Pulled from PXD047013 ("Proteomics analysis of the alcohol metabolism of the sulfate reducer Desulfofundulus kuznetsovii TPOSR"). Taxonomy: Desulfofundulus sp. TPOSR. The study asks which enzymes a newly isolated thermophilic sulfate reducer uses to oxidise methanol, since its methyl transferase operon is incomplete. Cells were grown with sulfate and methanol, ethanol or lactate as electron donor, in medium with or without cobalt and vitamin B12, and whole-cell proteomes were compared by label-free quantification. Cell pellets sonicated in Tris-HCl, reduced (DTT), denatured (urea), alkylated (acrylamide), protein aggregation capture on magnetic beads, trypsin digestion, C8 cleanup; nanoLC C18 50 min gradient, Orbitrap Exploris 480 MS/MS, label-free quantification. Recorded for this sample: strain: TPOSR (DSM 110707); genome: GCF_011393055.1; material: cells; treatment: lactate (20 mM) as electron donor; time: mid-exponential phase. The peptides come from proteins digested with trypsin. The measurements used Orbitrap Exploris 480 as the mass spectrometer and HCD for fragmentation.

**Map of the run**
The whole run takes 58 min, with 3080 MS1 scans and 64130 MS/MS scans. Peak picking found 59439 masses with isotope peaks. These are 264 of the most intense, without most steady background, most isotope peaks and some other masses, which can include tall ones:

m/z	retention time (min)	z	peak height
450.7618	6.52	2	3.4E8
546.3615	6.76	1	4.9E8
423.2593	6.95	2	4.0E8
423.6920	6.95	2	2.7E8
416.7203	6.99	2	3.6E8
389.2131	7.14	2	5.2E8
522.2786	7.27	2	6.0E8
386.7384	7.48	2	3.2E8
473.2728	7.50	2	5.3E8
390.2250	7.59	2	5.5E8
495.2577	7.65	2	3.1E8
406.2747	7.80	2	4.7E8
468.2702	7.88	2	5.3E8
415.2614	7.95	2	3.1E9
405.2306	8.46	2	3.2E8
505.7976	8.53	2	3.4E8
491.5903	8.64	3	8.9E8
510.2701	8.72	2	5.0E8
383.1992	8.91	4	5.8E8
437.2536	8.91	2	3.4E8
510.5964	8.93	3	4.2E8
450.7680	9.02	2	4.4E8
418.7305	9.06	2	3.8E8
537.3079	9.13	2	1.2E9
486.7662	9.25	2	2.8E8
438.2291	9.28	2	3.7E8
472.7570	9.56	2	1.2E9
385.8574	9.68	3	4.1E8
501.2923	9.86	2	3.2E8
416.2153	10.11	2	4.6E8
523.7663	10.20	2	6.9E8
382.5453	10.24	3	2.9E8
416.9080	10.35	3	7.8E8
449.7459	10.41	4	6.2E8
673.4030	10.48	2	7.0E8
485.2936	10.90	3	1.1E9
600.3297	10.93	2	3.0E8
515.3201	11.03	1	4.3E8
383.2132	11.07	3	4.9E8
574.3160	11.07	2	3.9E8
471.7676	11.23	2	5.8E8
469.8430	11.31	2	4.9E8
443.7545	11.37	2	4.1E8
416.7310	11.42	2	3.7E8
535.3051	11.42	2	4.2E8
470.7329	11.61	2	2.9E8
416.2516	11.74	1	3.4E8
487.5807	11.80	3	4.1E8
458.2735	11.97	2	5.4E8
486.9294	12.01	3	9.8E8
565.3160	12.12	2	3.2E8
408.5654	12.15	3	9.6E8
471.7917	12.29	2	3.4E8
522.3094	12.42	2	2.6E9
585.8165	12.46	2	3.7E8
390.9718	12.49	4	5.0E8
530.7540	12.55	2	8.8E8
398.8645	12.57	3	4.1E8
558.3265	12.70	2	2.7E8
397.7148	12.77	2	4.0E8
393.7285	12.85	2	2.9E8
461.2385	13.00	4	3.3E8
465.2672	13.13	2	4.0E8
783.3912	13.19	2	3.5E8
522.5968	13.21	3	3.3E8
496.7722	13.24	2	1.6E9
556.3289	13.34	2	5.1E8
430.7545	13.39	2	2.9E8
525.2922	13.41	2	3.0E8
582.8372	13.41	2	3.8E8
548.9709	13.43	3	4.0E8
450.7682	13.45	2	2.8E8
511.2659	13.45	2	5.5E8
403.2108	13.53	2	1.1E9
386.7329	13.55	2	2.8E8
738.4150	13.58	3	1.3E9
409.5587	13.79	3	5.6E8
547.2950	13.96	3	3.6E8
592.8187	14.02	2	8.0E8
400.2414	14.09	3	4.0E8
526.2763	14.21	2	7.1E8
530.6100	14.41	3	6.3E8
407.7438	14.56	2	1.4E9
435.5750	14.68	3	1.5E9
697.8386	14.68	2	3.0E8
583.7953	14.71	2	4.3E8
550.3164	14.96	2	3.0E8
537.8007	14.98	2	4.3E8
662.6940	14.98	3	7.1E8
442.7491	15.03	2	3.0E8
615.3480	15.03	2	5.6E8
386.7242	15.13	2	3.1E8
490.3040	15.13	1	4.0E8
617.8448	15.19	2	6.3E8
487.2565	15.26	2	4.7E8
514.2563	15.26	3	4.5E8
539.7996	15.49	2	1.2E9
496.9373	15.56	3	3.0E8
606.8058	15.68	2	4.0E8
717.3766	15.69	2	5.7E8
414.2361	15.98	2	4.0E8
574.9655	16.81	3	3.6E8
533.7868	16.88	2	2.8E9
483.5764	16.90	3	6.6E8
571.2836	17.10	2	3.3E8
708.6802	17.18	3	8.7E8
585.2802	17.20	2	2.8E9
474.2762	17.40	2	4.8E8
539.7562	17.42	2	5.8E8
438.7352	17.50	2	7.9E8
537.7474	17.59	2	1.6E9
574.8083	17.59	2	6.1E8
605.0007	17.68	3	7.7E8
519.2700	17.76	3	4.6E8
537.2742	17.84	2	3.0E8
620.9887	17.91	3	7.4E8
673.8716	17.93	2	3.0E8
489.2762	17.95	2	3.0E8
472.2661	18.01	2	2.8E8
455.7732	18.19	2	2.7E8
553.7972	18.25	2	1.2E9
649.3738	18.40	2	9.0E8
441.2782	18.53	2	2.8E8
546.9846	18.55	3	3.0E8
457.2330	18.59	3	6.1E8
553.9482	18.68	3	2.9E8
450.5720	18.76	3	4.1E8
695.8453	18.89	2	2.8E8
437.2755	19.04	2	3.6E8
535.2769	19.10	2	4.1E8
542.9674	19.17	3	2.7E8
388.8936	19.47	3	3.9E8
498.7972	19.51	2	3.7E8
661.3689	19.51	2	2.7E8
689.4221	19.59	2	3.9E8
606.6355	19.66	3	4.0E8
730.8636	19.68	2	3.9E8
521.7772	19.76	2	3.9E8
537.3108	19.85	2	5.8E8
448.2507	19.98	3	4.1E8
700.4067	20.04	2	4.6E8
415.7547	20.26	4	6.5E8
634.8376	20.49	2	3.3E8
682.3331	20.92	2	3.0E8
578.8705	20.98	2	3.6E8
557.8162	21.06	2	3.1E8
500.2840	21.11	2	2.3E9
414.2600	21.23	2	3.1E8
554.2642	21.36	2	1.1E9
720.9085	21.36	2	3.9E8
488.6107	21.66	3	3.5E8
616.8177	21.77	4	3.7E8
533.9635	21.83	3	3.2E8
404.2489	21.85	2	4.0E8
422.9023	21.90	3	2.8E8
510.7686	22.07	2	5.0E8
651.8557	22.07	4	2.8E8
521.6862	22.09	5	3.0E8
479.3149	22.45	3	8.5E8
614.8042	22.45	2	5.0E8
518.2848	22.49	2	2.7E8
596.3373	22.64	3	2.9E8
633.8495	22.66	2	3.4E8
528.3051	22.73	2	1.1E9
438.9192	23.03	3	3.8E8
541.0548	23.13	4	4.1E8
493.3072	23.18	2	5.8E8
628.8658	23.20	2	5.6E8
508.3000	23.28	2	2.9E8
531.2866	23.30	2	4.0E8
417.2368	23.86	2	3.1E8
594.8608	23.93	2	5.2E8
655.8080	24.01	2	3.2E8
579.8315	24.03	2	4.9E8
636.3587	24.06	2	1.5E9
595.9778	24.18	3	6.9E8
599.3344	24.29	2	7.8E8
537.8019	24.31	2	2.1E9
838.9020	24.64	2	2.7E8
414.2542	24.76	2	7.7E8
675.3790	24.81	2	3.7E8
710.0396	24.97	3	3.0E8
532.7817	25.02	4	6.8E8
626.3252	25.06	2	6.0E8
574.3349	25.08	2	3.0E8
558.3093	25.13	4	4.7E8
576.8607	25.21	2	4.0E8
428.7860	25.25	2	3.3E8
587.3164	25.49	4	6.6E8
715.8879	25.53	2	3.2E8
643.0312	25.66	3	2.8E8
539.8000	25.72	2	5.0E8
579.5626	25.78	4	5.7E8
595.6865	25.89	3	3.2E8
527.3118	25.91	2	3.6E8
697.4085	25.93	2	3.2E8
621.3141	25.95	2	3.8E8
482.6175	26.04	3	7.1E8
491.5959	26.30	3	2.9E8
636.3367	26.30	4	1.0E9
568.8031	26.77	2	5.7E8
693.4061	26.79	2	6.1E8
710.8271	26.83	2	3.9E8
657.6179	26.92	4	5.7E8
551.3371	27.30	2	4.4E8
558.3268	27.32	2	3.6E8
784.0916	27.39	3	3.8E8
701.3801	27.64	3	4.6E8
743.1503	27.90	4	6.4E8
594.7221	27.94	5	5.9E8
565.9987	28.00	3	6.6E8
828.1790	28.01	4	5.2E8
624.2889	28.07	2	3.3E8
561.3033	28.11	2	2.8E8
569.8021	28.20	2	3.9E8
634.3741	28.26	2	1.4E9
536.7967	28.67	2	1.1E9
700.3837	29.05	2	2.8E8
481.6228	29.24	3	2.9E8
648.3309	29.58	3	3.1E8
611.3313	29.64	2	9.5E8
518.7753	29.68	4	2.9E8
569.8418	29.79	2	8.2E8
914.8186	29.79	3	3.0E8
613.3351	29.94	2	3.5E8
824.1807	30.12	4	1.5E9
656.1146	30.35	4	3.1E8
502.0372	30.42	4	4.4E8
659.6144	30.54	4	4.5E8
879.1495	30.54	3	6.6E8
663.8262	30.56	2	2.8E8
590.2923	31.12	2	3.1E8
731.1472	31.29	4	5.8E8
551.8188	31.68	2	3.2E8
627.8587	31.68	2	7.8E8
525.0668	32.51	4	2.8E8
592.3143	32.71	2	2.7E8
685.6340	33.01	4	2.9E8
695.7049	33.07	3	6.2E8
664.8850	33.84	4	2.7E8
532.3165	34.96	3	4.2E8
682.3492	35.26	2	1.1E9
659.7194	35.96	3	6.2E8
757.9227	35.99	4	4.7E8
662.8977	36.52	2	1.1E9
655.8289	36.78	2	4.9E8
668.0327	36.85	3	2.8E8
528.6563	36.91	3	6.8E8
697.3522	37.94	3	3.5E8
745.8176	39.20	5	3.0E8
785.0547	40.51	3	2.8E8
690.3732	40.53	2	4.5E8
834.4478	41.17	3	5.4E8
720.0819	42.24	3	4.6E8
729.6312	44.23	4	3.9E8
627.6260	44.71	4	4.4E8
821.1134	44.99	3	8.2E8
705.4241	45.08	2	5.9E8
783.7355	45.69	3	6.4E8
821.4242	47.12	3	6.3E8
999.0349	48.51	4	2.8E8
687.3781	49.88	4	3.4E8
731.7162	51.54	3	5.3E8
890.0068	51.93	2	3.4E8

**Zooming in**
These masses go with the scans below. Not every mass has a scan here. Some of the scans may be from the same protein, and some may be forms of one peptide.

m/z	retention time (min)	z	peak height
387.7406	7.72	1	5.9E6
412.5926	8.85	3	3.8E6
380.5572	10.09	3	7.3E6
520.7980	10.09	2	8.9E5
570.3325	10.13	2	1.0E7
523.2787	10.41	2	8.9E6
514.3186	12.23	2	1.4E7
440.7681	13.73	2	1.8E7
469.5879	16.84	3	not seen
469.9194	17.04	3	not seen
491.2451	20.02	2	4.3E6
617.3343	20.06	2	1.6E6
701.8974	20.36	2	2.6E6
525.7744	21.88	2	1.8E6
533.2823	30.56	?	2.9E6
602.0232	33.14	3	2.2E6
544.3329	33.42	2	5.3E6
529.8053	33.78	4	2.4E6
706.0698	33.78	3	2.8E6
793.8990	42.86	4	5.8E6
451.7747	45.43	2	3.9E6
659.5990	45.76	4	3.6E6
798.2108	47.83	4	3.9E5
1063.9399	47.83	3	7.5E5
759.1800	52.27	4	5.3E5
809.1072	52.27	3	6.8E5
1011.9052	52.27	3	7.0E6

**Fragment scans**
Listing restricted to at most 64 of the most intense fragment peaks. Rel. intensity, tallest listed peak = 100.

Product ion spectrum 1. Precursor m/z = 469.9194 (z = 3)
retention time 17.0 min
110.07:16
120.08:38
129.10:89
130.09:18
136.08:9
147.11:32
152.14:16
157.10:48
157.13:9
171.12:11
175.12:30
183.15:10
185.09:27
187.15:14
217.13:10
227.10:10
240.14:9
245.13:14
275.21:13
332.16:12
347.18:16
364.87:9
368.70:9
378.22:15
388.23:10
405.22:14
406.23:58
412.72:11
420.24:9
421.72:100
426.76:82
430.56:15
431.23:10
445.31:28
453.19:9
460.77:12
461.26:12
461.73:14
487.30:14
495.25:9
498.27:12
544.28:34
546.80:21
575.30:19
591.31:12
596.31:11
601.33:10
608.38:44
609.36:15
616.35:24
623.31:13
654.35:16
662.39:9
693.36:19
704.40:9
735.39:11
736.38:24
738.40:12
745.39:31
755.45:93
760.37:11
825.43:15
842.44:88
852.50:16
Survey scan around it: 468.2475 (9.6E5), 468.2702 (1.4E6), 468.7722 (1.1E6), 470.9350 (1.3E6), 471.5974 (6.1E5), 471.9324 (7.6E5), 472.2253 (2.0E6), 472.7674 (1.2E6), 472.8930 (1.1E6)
Peptide candidates:
- VGTGPGSIEHLSPR at M+1 (confidence 99%)
Source protein: Cobalt-precorrin 3 C17-methyltransferase (SAMN02745219_00950, A0A1M6DKQ3, Desulfofundulus thermosubterraneus)
What each peak is: 110.07 imm H; 129.10 a2; 157.10 b2; 175.12 y1; 240.14 b3-18; 498.27 y9^2; 546.80 y10^2; 575.30 y11^2; 609.36 y5; 654.35 y13^2; 738.40 y6

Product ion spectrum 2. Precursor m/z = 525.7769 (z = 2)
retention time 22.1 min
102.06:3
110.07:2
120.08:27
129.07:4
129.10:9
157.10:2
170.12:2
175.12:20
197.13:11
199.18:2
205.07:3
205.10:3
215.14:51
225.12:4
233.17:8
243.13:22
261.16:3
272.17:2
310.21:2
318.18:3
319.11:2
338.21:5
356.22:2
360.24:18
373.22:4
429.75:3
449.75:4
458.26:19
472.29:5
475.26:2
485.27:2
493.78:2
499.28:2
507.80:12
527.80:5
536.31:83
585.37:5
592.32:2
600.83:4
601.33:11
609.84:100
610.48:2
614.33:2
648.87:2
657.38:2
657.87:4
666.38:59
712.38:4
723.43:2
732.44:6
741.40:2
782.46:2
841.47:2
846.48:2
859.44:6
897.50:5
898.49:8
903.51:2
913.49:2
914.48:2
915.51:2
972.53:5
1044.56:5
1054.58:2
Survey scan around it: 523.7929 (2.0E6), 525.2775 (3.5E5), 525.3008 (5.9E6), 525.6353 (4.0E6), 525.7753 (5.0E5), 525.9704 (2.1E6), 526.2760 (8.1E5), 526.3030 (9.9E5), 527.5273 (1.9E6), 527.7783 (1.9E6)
Peptide candidates:
- M[Oxidation]GNFLVTPR (confidence 90%)
Source protein: Cobalt-precorrin 3 C17-methyltransferase (SAMN02745219_00950, A0A1M6DKQ3, Desulfofundulus thermosubterraneus)
What each peak is: 120.08 imm F; 175.12 y1; 205.07 b2; 272.17 y2; 319.11 b3; 373.22 y3; 472.29 y4; 493.78 parent-64^2; 585.37 y5; 614.33 b6-64; 732.44 y6; 846.48 y7; 903.51 y8

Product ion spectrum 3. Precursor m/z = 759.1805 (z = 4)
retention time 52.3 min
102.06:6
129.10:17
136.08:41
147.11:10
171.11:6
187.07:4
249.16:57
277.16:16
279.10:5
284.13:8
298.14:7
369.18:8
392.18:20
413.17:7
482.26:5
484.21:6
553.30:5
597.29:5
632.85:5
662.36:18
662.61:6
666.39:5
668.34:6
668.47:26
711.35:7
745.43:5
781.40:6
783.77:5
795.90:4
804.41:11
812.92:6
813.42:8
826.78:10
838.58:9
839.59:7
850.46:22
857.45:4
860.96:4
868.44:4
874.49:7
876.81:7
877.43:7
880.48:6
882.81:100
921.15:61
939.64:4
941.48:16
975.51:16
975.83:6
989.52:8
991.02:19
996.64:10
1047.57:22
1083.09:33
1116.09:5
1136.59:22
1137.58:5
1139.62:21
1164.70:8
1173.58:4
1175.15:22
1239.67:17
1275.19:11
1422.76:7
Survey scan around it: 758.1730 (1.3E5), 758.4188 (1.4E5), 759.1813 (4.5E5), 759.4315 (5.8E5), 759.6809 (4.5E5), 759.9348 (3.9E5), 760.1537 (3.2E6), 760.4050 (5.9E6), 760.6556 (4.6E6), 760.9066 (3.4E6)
Peptide candidates:
- LGLSSGEFLDRYTVSLIGEGTGLPVVLLK (confidence 90%)
Source protein: Uncharacterized protein (SAMN02745219_02499, A0A1M6J456, Desulfofundulus thermosubterraneus)
What each peak is: 102.06 imm E; 129.10 y1-18; 136.08 imm Y; 147.11 y1; 171.11 b2; 668.47 y6; 711.35 b13-18^2; 804.41 b15-18^2; 813.42 b15^2; 838.58 y8; 860.96 b16-18^2; 939.64 y9; 996.64 y10; 1164.70 y12-18
Probably mixed in: LYDPAEALALVKEMASAKFDETVEVAVK, charge 4, m/z 760.15; its peaks: 277.16 b2; 392.18 b3; 874.49 y8; 989.52 y9; 1136.59 y10; 1422.76 y13

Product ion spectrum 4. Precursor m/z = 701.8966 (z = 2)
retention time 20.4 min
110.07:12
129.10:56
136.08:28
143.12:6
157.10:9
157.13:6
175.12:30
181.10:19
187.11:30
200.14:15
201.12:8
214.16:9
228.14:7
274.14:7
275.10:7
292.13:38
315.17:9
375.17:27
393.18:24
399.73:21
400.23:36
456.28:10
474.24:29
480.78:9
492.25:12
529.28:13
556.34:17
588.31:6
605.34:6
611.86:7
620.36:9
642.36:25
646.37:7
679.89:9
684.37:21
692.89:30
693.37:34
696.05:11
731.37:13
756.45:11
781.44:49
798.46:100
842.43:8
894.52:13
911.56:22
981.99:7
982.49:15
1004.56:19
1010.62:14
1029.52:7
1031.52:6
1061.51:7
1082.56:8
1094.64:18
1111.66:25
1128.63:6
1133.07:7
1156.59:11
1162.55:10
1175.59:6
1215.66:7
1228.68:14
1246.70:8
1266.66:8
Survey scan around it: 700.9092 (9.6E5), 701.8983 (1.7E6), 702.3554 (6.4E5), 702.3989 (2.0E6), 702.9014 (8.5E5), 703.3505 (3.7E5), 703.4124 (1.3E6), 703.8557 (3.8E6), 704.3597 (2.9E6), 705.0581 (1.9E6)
Peptide candidates:
- YQTVIPAGIRER (confidence 99%)
Source protein: Looped-hinge helix DNA binding domain-containing protein, AbrB family (SAMN02745219_00239, A0A1M6AQT2, Desulfofundulus thermosubterraneus)
What each peak is: 136.08 imm Y; 175.12 y1; 201.12 int TV; 275.10 b2-17; 292.13 b2; 375.17 b3-18; 393.18 b3; 399.73 y7^2; 456.28 y8^2; 474.24 b4-18; 492.25 b4; 556.34 y10^2; 588.31 b5-17; 605.34 b5; 611.86 y11-17^2; 620.36 y11^2; 684.37 b6-18; 692.89 parent-18^2; 693.37 parent-17^2; 781.44 y7-17; 798.46 y7; 894.52 y8-17; 911.56 y8; 1010.62 y9; 1094.64 y10-17; 1111.66 y10; 1228.68 b11

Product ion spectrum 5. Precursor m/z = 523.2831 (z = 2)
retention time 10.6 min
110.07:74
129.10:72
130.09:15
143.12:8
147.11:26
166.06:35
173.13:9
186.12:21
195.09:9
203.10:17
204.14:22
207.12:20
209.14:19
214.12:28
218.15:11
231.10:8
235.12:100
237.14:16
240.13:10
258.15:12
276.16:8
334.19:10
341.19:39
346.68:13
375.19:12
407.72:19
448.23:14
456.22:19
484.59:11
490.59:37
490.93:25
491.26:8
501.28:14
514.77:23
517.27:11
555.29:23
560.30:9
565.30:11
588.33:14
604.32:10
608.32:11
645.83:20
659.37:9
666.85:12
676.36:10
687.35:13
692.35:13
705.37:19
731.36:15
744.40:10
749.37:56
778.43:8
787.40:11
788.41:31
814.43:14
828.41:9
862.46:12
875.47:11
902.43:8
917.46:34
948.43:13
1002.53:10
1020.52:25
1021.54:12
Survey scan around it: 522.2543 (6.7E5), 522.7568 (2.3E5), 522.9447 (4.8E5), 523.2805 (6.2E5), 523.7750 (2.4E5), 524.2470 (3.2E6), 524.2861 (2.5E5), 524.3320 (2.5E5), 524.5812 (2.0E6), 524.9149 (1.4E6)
Peptide candidates:
- KEEALQEAK (confidence 99%)
Source protein: Uncharacterized protein (SAMN02745219_02499, A0A1M6J456, Desulfofundulus thermosubterraneus)
What each peak is: 129.10 y1-18; 130.09 y1-17; 147.11 y1; 218.15 y2; 240.13 b2-18; 258.15 b2; 514.77 parent-17^2; 588.33 y5; 659.37 y6; 788.41 y7; 828.41 b7; 917.46 y8

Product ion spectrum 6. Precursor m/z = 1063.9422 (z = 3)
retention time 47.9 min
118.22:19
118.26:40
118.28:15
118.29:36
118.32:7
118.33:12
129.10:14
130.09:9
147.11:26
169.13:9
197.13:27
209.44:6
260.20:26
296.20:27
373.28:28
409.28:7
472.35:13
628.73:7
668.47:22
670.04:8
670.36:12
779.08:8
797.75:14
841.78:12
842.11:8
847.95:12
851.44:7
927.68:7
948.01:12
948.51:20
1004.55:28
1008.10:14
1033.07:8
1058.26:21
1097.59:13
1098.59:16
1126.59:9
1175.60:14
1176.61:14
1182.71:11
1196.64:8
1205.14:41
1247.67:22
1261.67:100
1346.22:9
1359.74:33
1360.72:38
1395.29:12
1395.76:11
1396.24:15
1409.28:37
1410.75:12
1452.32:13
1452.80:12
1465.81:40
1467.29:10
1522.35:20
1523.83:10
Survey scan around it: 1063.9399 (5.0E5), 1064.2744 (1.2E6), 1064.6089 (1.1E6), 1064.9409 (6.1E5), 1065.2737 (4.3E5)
Peptide candidates:
- RLGLSSGEFLDRYTVSLIGEGTGLPVVLLK (confidence 90%)
Source protein: Uncharacterized protein (SAMN02745219_02499, A0A1M6J456, Desulfofundulus thermosubterraneus)
What each peak is: 129.10 y1-18; 130.09 y1-17; 147.11 y1; 169.13 int PV-28; 197.13 int PV; 260.20 y2; 296.20 int PVV; 373.28 y3; 409.28 int LPVV; 472.35 y4; 668.47 y6; 847.95 b15^2; 948.01 b17^2; 948.51 b17^2 iso1; 1004.55 b18^2; 1008.10 y19^2; 1033.07 b19^2; 1058.26 parent-17^3; 1097.59 b20^2; 1175.60 b11; 1176.61 b22^2; 1182.71 y12; 1205.14 b23^2; 1261.67 b24^2; 1359.74 b26^2; 1409.28 b27^2; 1465.81 b28^2; 1522.35 b29^2

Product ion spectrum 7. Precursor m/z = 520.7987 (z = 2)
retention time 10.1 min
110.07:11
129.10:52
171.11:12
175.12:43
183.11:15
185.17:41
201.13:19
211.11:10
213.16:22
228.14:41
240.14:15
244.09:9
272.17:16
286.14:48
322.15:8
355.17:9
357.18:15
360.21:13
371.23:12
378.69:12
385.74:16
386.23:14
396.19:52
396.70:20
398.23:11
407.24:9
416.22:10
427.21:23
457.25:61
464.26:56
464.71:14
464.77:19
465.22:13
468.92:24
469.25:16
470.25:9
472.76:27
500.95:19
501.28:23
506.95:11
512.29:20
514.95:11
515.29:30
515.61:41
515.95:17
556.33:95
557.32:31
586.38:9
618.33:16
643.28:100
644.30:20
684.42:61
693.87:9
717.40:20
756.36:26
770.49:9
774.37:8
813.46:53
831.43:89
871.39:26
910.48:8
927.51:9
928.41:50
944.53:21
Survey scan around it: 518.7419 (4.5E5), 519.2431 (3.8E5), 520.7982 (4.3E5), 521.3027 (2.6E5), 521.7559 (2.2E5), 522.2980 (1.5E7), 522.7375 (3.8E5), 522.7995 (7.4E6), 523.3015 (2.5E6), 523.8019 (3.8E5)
Peptide candidates:
- LNEKVANPR (confidence 99%)
Source protein: Uncharacterized protein (SAMN02745219_02499, A0A1M6J456, Desulfofundulus thermosubterraneus)
What each peak is: 175.12 y1; 211.11 b2-17; 228.14 b2; 272.17 y2; 357.18 b3; 398.23 y7-18^2; 407.24 y7^2; 457.25 y4; 464.26 y8^2; 512.29 parent-17^2; 556.33 y5; 684.42 y6; 813.46 y7; 910.48 y8-17; 927.51 y8

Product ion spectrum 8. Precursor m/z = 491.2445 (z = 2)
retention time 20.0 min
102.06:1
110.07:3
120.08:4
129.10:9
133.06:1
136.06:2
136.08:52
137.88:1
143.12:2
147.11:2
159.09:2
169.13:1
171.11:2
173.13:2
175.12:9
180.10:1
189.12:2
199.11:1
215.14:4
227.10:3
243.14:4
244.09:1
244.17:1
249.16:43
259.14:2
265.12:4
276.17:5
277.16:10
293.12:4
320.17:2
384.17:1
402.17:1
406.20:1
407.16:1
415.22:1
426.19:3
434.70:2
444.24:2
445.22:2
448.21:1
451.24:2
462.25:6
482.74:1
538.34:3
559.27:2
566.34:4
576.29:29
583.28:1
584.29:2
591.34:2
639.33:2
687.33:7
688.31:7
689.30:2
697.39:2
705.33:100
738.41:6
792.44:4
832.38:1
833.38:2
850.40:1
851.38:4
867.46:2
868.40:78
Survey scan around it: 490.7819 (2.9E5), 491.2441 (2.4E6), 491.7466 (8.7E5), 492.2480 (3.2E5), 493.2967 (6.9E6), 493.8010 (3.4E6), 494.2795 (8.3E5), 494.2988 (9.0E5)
Peptide candidates:
- IYENWTR (confidence 99%)
Source protein: Calcineurin-like phosphoesterase domain-containing protein (SAMN02745219_03480, A0A1M6MMS4, Desulfofundulus thermosubterraneus)
What each peak is: 102.06 imm E; 136.08 imm Y; 159.09 imm W; 175.12 y1; 244.09 int EN; 249.16 a2; 265.12 int YE-28; 276.17 y2; 277.16 b2; 293.12 int YE; 406.20 b3; 407.16 int YEN; 434.70 y6^2; 445.22 y3-17; 462.25 y3; 576.29 y4; 687.33 y5-18; 688.31 b5-18; 705.33 y5; 851.38 y6-17; 868.40 y6

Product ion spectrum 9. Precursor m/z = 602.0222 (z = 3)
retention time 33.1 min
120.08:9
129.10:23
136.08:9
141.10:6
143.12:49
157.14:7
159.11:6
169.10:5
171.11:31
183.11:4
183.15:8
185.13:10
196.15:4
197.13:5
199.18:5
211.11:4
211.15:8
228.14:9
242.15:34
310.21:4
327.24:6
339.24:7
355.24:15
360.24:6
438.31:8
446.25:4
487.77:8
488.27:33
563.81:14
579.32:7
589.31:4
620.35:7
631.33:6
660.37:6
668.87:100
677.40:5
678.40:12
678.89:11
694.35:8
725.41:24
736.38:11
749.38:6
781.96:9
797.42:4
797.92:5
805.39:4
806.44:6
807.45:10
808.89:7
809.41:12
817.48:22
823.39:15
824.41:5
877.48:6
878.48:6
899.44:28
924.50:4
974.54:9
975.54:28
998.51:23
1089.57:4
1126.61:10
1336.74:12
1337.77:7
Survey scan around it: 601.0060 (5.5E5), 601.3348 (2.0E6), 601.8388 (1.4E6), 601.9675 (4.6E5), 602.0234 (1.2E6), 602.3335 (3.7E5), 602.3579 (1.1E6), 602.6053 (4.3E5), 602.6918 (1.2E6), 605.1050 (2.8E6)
Peptide candidates:
- GLALIPLKVYFNDRGK (confidence 99%)
Source protein: SsrA-binding protein (smpB, A0A1M6C5Y5, Desulfofundulus thermosubterraneus)
What each peak is: 120.08 imm F; 129.10 y1-18; 136.08 imm Y; 143.12 a2; 157.14 int LA-28; 171.11 b2; 183.15 int IP-28; 185.13 int LA; 211.15 int IP; 242.15 b3; 327.24 a4; 355.24 b4; 360.24 y3; 438.31 int PLKV; 563.81 y9^2; 589.31 y5; 620.35 y10^2; 660.37 y11-17^2; 668.87 y11^2; 725.41 y12^2; 736.38 y6; 781.96 y13^2; 817.48 y14^2; 899.44 y7; 998.51 y8; 1126.61 y9; 1336.74 y11

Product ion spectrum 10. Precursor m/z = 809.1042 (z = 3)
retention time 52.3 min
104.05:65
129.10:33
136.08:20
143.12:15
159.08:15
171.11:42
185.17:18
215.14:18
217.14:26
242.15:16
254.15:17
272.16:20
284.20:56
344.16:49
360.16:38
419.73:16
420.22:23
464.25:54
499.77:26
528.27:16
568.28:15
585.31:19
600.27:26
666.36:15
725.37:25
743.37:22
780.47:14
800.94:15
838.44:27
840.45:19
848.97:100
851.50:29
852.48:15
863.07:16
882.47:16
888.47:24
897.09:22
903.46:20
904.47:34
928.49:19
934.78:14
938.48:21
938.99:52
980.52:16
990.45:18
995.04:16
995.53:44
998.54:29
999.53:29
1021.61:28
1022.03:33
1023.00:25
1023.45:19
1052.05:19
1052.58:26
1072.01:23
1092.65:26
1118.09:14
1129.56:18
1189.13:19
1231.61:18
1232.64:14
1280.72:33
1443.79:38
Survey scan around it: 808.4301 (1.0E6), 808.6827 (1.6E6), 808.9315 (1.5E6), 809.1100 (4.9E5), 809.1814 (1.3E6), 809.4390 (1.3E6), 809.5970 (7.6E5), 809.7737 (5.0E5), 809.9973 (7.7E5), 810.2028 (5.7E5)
Peptide candidates:
- VALVSSGDPGVYGMAGLALEILHR (confidence 90%)
Source protein: Cobalt-precorrin 3 C17-methyltransferase (SAMN02745219_00950, A0A1M6DKQ3, Desulfofundulus thermosubterraneus)
What each peak is: 104.05 imm M; 136.08 imm Y; 143.12 a2; 171.11 b2; 242.15 int AGL; 254.15 int PGV; 284.20 b3; 780.47 y6; 840.45 y16-17^2; 848.97 y16^2; 851.50 y7; 1021.61 y9; 1022.03 y20^2; 1092.65 y10; 1280.72 y12; 1443.79 y13

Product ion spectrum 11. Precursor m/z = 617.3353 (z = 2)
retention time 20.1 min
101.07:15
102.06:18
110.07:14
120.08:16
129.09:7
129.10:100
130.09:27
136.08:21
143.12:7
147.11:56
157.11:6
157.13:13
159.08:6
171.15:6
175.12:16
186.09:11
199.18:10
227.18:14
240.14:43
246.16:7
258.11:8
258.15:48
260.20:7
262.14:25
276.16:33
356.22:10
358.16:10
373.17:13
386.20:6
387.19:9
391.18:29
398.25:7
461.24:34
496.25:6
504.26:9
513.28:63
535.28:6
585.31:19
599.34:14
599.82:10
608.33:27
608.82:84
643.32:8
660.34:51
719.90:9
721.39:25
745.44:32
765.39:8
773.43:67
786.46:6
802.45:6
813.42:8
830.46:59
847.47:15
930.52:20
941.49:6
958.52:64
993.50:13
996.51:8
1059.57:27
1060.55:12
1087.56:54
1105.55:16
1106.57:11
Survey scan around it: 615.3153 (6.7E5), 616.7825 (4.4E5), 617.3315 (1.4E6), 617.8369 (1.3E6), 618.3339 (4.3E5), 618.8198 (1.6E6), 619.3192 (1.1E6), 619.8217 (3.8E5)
Peptide candidates:
- RLQDFIGQEK (confidence 99%)
Source protein: Holliday junction branch migration complex subunit RuvB (ruvB, A0A1M6H730, Desulfofundulus thermosubterraneus)
What each peak is: 101.07 imm Q; 102.06 imm E; 120.08 imm F; 129.10 y1-18; 130.09 y1-17; 147.11 y1; 186.09 int GQ; 258.11 int QE; 258.15 y2-18; 276.16 y2; 386.20 y3-18; 387.19 y3-17; 398.25 b3; 461.24 y4; 496.25 b4-17; 513.28 b4; 535.28 b9-18^2; 608.33 parent-18^2; 608.82 parent-17^2; 643.32 b5-17; 660.34 b5; 721.39 y6; 745.44 a6; 773.43 b6; 830.46 b7; 930.52 a8; 941.49 b8-17; 958.52 b8; 1059.57 a9; 1087.56 b9

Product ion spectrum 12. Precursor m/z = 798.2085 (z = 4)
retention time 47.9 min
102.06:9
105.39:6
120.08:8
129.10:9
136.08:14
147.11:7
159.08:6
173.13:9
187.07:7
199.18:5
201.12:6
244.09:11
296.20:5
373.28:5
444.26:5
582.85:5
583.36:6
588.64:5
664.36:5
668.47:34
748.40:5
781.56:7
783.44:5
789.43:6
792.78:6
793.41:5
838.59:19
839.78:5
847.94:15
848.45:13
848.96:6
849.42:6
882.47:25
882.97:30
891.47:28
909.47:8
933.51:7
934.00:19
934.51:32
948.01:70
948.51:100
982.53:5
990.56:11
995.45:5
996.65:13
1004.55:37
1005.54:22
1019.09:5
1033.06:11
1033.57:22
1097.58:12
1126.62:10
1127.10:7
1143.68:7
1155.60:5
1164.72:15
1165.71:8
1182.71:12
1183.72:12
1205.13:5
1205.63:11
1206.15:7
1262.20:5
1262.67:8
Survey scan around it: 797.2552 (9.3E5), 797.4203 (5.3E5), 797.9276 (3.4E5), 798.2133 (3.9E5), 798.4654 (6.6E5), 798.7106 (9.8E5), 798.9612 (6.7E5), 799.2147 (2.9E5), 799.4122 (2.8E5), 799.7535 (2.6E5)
The same neutral mass as scan 6, at another charge and at about the same time. Recurring here: that scan's b18^2, b19^2, b20^2, b23^2, y1, y3, y6 and y12.
Peptide candidates:
- RLGLSSGEFLDRYTVSLIGEGTGLPVVLLK (confidence 90%)
Source protein: Uncharacterized protein (SAMN02745219_02499, A0A1M6J456, Desulfofundulus thermosubterraneus)
What each peak is: 102.06 imm E; 120.08 imm F; 129.10 y1-18; 136.08 imm Y; 147.11 y1; 159.08 int GT; 173.13 int LS-28; 187.07 int GE; 201.12 int LS; 244.09 int GEG; 296.20 int PVV; 373.28 y3; 582.85 y12-18^2; 583.36 y12-17^2; 668.47 y6; 781.56 y7; 847.94 b15^2; 882.47 b16-18^2; 882.97 b16-17^2; 891.47 b16^2; 948.01 b17^2; 948.51 b17^2 iso1; 996.65 y10; 1004.55 b18^2; 1033.06 b19^2; 1033.57 b19^2 iso1; 1097.58 b20^2; 1164.72 y12-18; 1182.71 y12; 1205.13 b23^2; 1205.63 b23^2 iso1

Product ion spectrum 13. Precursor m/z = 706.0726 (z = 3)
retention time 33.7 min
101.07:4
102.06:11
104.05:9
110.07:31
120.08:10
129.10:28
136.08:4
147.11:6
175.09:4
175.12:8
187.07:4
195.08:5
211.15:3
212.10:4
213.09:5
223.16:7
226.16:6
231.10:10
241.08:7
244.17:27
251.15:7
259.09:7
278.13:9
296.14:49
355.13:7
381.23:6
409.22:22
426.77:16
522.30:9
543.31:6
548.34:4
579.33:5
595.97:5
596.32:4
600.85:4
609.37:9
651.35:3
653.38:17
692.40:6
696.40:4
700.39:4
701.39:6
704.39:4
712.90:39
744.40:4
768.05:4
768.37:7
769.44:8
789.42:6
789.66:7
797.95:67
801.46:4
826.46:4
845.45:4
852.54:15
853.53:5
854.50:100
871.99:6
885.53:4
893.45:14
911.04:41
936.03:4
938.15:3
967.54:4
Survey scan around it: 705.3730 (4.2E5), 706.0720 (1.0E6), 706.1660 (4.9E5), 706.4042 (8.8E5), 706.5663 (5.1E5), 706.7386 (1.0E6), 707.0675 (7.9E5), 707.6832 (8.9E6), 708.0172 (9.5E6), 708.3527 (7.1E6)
Peptide candidates:
- SAHILGIPIEAEGALEIARR (confidence 90%)
Source protein: Holliday junction branch migration complex subunit RuvB (ruvB, A0A1M6H730, Desulfofundulus thermosubterraneus)
What each peak is: 102.06 imm E; 110.07 imm H; 175.12 y1; 187.07 int EG; 211.15 int IP; 223.16 int HI-28; 251.15 int HI; 278.13 b3-18; 296.14 b3; 381.23 a4; 409.22 b4; 522.30 b5; 543.31 y10^2; 579.33 b6; 653.38 y18^3; 700.39 parent-17^3; 704.39 y13-17^2; 712.90 y13^2; 769.44 y14^2; 797.95 y15^2; 854.50 y16^2; 885.53 y8; 911.04 y17^2

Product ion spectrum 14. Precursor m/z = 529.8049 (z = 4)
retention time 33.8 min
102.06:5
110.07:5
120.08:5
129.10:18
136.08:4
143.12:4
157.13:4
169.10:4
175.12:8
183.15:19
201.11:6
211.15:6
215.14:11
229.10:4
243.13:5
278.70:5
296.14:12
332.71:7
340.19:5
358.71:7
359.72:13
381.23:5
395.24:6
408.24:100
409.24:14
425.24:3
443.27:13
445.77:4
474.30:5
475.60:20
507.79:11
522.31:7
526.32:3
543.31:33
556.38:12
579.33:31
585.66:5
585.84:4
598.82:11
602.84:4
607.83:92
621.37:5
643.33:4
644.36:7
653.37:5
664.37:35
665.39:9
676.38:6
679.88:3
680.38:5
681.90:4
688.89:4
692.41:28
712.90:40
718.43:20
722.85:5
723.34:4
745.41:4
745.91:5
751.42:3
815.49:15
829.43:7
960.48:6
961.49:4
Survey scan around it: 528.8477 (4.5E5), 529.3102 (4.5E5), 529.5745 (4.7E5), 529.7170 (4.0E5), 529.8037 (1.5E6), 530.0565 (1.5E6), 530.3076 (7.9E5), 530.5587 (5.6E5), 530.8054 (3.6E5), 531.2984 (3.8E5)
The same neutral mass as scan 13, at another charge and at about the same time. The peaks in common include that scan's b3, b5, b6, y1, y10^2 and y13^2.
Peptide candidates:
- SAHILGIPIEAEGALEIARR (confidence 99%)
Source protein: Holliday junction branch migration complex subunit RuvB (ruvB, A0A1M6H730, Desulfofundulus thermosubterraneus)
What each peak is: 102.06 imm E; 110.07 imm H; 175.12 y1; 183.15 int IP-28; 211.15 int IP; 215.14 int IE-28; 243.13 int IE; 296.14 b3; 340.19 int PIE; 395.24 b8^2; 443.27 y8^2; 475.60 y13^3; 507.79 y9^2; 522.31 b5; 543.31 y10^2; 579.33 b6; 598.82 y11-18^2; 607.83 y11^2; 664.37 y12^2; 692.41 b7; 712.90 y13^2

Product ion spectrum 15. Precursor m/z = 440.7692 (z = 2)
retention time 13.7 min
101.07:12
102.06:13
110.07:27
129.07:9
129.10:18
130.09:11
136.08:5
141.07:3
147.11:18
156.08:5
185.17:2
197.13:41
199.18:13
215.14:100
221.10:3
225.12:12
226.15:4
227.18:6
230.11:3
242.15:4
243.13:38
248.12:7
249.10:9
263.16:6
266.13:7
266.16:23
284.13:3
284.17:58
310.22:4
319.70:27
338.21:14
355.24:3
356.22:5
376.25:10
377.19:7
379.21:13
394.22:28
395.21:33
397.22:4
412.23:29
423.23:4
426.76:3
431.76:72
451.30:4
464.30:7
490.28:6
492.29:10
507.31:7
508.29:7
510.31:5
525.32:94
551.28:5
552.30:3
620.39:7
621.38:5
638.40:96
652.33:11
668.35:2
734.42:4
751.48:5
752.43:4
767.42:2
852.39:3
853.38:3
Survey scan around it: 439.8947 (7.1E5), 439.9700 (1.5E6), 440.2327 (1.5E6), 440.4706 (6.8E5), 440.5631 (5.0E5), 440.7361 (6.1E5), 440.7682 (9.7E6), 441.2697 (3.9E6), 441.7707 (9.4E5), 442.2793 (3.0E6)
Peptide candidates:
- ELLLQHK (confidence 99%)
Source protein: Cobalt-precorrin 3 C17-methyltransferase (SAMN02745219_00950, A0A1M6DKQ3, Desulfofundulus thermosubterraneus)
What each peak is: 101.07 imm Q; 102.06 a1; 110.07 imm H; 129.10 y1-18; 130.09 y1-17; 147.11 y1; 199.18 int LL-28; 215.14 a2; 225.12 b2-18; 227.18 int LL; 242.15 int LQ; 243.13 b2; 263.16 y4^2; 266.13 int QH; 266.16 y2-18; 284.17 y2; 319.70 y5^2; 338.21 b3-18; 355.24 int LLQ; 356.22 b3; 379.21 int LQH; 394.22 y3-18; 395.21 y3-17; 412.23 y3; 431.76 parent-18^2; 451.30 b4-18; 492.29 int LLQH; 507.31 y4-18; 508.29 y4-17; 525.32 y4; 621.38 y5-17; 638.40 y5; 734.42 b6

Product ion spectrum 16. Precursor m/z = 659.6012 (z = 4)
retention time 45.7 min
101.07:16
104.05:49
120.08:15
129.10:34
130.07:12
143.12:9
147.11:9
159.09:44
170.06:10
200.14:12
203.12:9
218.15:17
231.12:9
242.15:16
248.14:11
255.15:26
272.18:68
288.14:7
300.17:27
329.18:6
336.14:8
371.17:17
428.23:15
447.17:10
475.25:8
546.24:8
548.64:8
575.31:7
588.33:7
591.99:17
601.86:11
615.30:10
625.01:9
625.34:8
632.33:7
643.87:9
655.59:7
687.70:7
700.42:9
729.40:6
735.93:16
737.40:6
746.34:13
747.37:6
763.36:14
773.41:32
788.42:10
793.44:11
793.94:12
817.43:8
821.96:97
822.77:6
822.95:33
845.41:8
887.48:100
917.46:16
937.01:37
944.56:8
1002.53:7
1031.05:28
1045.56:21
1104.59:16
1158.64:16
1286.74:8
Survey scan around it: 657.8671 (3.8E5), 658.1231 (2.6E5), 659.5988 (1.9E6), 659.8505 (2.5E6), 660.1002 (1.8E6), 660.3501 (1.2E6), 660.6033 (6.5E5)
Compared with scan 5, the neutral mass is about 1589.82 Da heavier. Recurring here: scan 5's y1, y2, y5, y7 and y8.
Peptide candidates:
- WLQFGMVMGDALKIKEEALQEAK (confidence 99%)
Source protein: Uncharacterized protein (SAMN02745219_02499, A0A1M6J456, Desulfofundulus thermosubterraneus)
What each peak is: 101.07 imm Q; 104.05 imm M; 120.08 imm F; 129.10 y1-18; 147.11 y1; 159.09 imm W; 203.12 int MV-28; 218.15 y2; 231.12 int MV; 242.15 int LQ; 272.18 a2; 288.14 int GMV; 300.17 b2; 329.18 y3-18; 336.14 int FGM; 428.23 b3; 475.25 y4; 588.33 y5; 591.99 y16^3; 615.30 b5-17; 625.01 y17^3; 632.33 b5; 643.87 y11^2; 687.70 y19^3; 700.42 y12^2; 735.93 y13^2; 746.34 b6-17; 763.36 b6; 788.42 y7; 793.44 y14^2; 793.94 y14^2 iso1; 821.96 y15^2; 845.41 b7-17; 887.48 y16^2; 917.46 y8; 937.01 y17^2; 1002.53 y18^2; 1031.05 y19^2; 1045.56 y9; 1104.59 y20^2; 1158.64 y10; 1286.74 y11

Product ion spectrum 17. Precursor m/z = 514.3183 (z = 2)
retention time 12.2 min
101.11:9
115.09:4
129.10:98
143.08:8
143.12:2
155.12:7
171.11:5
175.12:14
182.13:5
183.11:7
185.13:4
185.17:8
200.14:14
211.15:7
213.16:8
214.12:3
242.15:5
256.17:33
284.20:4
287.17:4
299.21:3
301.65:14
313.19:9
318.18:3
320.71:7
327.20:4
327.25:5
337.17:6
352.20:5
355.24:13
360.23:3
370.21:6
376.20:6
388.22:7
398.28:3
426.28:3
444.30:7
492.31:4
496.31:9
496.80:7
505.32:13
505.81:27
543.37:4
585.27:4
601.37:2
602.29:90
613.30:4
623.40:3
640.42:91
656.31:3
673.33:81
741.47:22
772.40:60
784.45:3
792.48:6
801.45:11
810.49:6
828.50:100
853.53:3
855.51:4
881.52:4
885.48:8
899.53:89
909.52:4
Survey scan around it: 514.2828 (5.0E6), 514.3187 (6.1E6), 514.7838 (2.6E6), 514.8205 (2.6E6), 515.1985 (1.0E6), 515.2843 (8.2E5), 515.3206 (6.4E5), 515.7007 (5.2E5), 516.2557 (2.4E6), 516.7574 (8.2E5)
Peptide candidates:
- KASTPVGIVR (confidence 99%)
Source protein: Cobalt-precorrin 3 C17-methyltransferase (SAMN02745219_00950, A0A1M6DKQ3, Desulfofundulus thermosubterraneus)
What each peak is: 101.11 a1; 143.12 int GI-28; 171.11 int GI; 175.12 y1; 182.13 b2-18; 183.11 b2-17; 185.17 int IV-28; 200.14 b2; 213.16 int IV; 287.17 b3; 320.71 y6^2; 360.23 a4; 370.21 b4-18; 388.22 b4; 444.30 y4; 505.81 parent-17^2; 543.37 y5; 623.40 y6-17; 640.42 y6; 741.47 y7; 810.49 y8-18; 828.50 y8; 881.52 y9-18; 899.53 y9

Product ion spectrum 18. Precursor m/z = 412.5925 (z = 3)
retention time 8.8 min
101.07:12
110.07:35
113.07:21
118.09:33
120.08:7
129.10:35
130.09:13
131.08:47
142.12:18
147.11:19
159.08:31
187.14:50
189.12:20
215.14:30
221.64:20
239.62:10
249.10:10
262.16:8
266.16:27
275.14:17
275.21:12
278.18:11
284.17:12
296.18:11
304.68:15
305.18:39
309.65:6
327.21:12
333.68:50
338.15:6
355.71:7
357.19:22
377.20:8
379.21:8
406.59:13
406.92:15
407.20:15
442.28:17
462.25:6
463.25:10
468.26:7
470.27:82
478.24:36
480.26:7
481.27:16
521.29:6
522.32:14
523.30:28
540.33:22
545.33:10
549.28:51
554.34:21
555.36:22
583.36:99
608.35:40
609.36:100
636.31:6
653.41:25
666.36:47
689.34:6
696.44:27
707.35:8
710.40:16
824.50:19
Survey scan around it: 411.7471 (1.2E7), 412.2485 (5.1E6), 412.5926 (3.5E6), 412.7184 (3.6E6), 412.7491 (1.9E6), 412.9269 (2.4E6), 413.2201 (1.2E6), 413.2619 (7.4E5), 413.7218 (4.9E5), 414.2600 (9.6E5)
Peptide candidates:
- ARELLLQHKK (confidence 99%)
Source protein: Cobalt-precorrin 3 C17-methyltransferase (SAMN02745219_00950, A0A1M6DKQ3, Desulfofundulus thermosubterraneus)
What each peak is: 101.07 imm Q; 110.07 imm H; 129.10 y1-18; 130.09 y1-17; 147.11 y1; 262.16 y4-17^2; 275.21 y2; 327.21 y5^2; 357.19 b3; 379.21 int LQH; 406.59 parent-18^3; 406.92 parent-17^3; 442.28 a4; 470.27 b4; 522.32 y4-18; 523.30 y4-17; 540.33 y4; 545.33 b9^2; 555.36 a5; 583.36 b5; 653.41 y5; 696.44 b6; 824.50 b7

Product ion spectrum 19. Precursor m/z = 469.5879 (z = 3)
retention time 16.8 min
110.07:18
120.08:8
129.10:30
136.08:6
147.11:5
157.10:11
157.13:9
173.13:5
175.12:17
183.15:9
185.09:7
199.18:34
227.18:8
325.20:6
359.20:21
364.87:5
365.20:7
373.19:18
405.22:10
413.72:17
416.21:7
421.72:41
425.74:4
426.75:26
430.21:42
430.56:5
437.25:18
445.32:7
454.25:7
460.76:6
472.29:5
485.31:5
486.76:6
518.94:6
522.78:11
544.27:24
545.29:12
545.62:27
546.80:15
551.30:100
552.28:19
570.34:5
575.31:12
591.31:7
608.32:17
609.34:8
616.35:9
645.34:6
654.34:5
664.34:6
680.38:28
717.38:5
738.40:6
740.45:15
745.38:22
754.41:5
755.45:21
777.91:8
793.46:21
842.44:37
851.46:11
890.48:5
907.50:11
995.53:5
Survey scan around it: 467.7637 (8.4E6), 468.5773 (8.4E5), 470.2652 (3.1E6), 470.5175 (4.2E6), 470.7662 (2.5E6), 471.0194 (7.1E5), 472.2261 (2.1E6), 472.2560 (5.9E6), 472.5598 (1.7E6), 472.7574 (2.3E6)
Peptide candidates:
- VGTGPGSIEHLSPR (confidence 99%)
Source protein: Cobalt-precorrin 3 C17-methyltransferase (SAMN02745219_00950, A0A1M6DKQ3, Desulfofundulus thermosubterraneus)
What each peak is: 110.07 imm H; 129.10 a2; 157.10 b2; 175.12 y1; 472.29 y4; 546.80 y10^2; 575.31 y11^2; 609.34 y5; 645.34 y13-18^2; 654.34 y13^2; 738.40 y6; 851.46 y7; 995.53 y9

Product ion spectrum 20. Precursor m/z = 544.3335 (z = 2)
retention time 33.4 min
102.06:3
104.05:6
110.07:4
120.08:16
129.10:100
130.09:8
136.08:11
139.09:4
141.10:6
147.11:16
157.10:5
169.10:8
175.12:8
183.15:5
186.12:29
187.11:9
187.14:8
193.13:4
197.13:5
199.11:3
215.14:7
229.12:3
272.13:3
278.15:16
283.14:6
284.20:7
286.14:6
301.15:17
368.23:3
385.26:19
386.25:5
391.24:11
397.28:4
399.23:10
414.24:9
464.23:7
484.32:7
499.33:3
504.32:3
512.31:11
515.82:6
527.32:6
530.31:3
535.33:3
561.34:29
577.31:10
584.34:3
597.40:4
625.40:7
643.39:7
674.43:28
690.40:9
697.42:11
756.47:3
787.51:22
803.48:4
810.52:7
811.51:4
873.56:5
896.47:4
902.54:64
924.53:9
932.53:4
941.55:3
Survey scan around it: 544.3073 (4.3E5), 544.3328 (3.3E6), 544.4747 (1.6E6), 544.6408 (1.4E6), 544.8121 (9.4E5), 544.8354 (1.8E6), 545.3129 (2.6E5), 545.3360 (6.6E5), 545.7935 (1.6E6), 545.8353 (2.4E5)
Peptide candidates:
- GKDLLGLLMK (confidence 99%)
Source protein: Looped-hinge helix DNA binding domain-containing protein, AbrB family (SAMN02745219_00239, A0A1M6AQT2, Desulfofundulus thermosubterraneus)
What each peak is: 104.05 imm M; 129.10 y1-18; 130.09 y1-17; 147.11 y1; 169.10 b2-17; 186.12 b2; 229.12 int DL; 278.15 y2; 283.14 b3-18; 284.20 int LLG; 301.15 b3; 391.24 y3; 397.28 int LLGL; 414.24 b4; 499.33 a5; 504.32 y4; 515.82 y9^2; 527.32 b5; 535.33 parent-18^2; 561.34 y5; 584.34 b6; 674.43 y6; 787.51 y7; 810.52 b8; 902.54 y8; 924.53 b9-17; 941.55 b9
Probably mixed in: GVELIIGMTR, charge 2, m/z 544.81; its peaks: 157.10 b2; 175.12 y1; 286.14 b3; 399.23 b4; 464.23 y4; 512.31 b5; 577.31 y5; 625.40 b6; 690.40 y6; 803.48 y7; 932.53 y8

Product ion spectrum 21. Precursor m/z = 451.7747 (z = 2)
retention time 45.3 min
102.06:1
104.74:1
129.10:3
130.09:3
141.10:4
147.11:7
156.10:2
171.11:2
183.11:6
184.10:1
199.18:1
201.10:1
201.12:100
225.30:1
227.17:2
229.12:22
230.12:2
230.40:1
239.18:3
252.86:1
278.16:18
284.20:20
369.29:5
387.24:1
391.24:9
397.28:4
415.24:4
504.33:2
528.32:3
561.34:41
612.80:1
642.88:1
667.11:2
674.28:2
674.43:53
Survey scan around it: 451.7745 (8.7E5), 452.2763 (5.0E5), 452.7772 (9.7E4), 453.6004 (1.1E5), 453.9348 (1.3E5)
Against scan 20, the neutral mass is about 185.12 Da lighter. The peaks in common include scan 20's y1, y2, y3, y4, y5 and y6. Moved by the same mass: scan 20's b4 to 229.12 (b2 here).
Peptide candidates:
- DLLGLLMK (confidence 99%)
Source protein: Looped-hinge helix DNA binding domain-containing protein, AbrB family (SAMN02745219_00239, A0A1M6AQT2, Desulfofundulus thermosubterraneus)
What each peak is: 129.10 y1-18; 130.09 y1-17; 147.11 y1; 171.11 int LG; 201.12 a2; 229.12 b2; 278.16 y2; 284.20 int LLG; 391.24 y3; 397.28 int LLGL; 415.24 int GLLM; 504.33 y4; 561.34 y5; 674.43 y6

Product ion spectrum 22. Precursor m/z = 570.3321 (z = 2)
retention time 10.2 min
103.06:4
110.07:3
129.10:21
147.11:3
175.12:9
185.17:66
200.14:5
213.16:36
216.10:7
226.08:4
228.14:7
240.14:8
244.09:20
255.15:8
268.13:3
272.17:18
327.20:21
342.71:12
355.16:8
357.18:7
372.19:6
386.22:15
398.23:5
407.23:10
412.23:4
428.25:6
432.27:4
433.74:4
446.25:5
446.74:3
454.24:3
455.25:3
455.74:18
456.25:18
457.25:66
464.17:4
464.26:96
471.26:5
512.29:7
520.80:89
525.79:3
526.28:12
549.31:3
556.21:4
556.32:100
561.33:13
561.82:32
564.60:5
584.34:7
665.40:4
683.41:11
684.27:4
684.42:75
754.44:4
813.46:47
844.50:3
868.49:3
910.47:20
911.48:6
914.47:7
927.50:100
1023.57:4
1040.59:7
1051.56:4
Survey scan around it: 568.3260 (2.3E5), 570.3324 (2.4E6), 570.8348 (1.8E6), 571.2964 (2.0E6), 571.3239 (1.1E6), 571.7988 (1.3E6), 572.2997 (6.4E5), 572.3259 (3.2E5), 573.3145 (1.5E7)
Against scan 7, the neutral mass is about 99.07 Da heavier. Shared peaks include scan 7's y2, y4, y5, y6, y7, y7^2, y8 and y8^2. Moved by the same mass: that scan's b2 to 327.20 (b3 here), b3 to 456.25 (b4 here).
Peptide candidates:
- VLNEKVANPR (confidence 99%)
Source protein: Uncharacterized protein (SAMN02745219_02499, A0A1M6J456, Desulfofundulus thermosubterraneus)
What each peak is: 175.12 y1; 185.17 a2; 200.14 int LN-28; 213.16 b2; 216.10 int NE-28; 226.08 int NE-18; 228.14 int LN; 244.09 int NE; 255.15 y2-17; 272.17 y2; 327.20 b3; 342.71 y6^2; 357.18 int LNE; 372.19 int NEK; 386.22 y3; 398.23 y7-18^2; 407.23 y7^2; 428.25 a4; 455.25 y8-18^2; 455.74 y8-17^2; 456.25 b4; 457.25 y4; 464.26 y8^2; 471.26 int NEKV; 512.29 y9-17^2; 520.80 y9^2; 556.32 y5; 561.33 parent-18^2; 561.82 parent-17^2; 584.34 b5; 665.40 b6-18; 683.41 b6; 684.42 y6; 754.44 b7; 813.46 y7; 868.49 b8; 927.50 y8; 1040.59 y9

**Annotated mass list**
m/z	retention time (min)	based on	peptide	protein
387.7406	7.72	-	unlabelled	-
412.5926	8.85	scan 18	ARELLLQHKK	Cobalt-precorrin 3 C17-methyltransferase (A0A1M6DKQ3)
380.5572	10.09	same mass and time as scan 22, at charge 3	VLNEKVANPR	Uncharacterized protein (A0A1M6J456)
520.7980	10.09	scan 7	LNEKVANPR	Uncharacterized protein (A0A1M6J456)
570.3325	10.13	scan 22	VLNEKVANPR	Uncharacterized protein (A0A1M6J456)
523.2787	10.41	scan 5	KEEALQEAK	Uncharacterized protein (A0A1M6J456)
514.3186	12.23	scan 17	KASTPVGIVR	Cobalt-precorrin 3 C17-methyltransferase (A0A1M6DKQ3)
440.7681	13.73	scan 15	ELLLQHK	Cobalt-precorrin 3 C17-methyltransferase (A0A1M6DKQ3)
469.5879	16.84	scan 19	VGTGPGSIEHLSPR	Cobalt-precorrin 3 C17-methyltransferase (A0A1M6DKQ3)
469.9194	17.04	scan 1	VGTGPGSIEHLSPR at M+1	Cobalt-precorrin 3 C17-methyltransferase (A0A1M6DKQ3)
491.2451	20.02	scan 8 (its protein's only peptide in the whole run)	IYENWTR	Calcineurin-like phosphoesterase domain-containing protein (A0A1M6MMS4) (rests on one peptide)
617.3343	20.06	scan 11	RLQDFIGQEK	ruvB
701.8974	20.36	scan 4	YQTVIPAGIRER	Looped-hinge helix DNA binding domain-containing protein, AbrB family (A0A1M6AQT2)
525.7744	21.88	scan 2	M[Oxidation]GNFLVTPR	Cobalt-precorrin 3 C17-methyltransferase (A0A1M6DKQ3)
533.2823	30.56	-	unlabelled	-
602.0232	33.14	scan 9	GLALIPLKVYFNDRGK	smpB
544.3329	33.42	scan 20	GKDLLGLLMK	Looped-hinge helix DNA binding domain-containing protein, AbrB family (A0A1M6AQT2)
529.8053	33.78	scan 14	SAHILGIPIEAEGALEIARR	ruvB
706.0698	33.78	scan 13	SAHILGIPIEAEGALEIARR	ruvB
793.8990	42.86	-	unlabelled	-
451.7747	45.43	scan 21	DLLGLLMK	Looped-hinge helix DNA binding domain-containing protein, AbrB family (A0A1M6AQT2)
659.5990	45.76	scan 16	WLQFGMVMGDALKIKEEALQEAK	Uncharacterized protein (A0A1M6J456)
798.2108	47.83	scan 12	RLGLSSGEFLDRYTVSLIGEGTGLPVVLLK	Uncharacterized protein (A0A1M6J456)
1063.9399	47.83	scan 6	RLGLSSGEFLDRYTVSLIGEGTGLPVVLLK	Uncharacterized protein (A0A1M6J456)
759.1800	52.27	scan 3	LGLSSGEFLDRYTVSLIGEGTGLPVVLLK	Uncharacterized protein (A0A1M6J456)
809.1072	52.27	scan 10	VALVSSGDPGVYGMAGLALEILHR	Cobalt-precorrin 3 C17-methyltransferase (A0A1M6DKQ3)
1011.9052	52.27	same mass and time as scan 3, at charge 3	LGLSSGEFLDRYTVSLIGEGTGLPVVLLK	Uncharacterized protein (A0A1M6J456)

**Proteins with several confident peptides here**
- Scans 1, 2, 10, 15, 17, 18 and 19: 6 peptides of Cobalt-precorrin 3 C17-methyltransferase (SAMN02745219_00950, A0A1M6DKQ3, Desulfofundulus thermosubterraneus). These scans cover residues 2-15, 70-93, 172-190 and 228-236 of its 240 residues.
- Scans 3, 5, 6, 7, 12, 16 and 22: 6 peptides of Uncharacterized protein (SAMN02745219_02499, A0A1M6J456, Desulfofundulus thermosubterraneus). These scans cover residues 47-76, 165-174 and 226-248 of its 256 residues.
- Scans 4, 20 and 21: 3 peptides of Looped-hinge helix DNA binding domain-containing protein, AbrB family (SAMN02745219_00239, A0A1M6AQT2, Desulfofundulus thermosubterraneus). These scans cover residues 15-26 and 63-72 of its 82 residues.
- Scans 11, 13 and 14: 2 peptides of Holliday junction branch migration complex subunit RuvB (ruvB, A0A1M6H730, Desulfofundulus thermosubterraneus). These scans cover residues 25-34 and 194-213 of its 340 residues.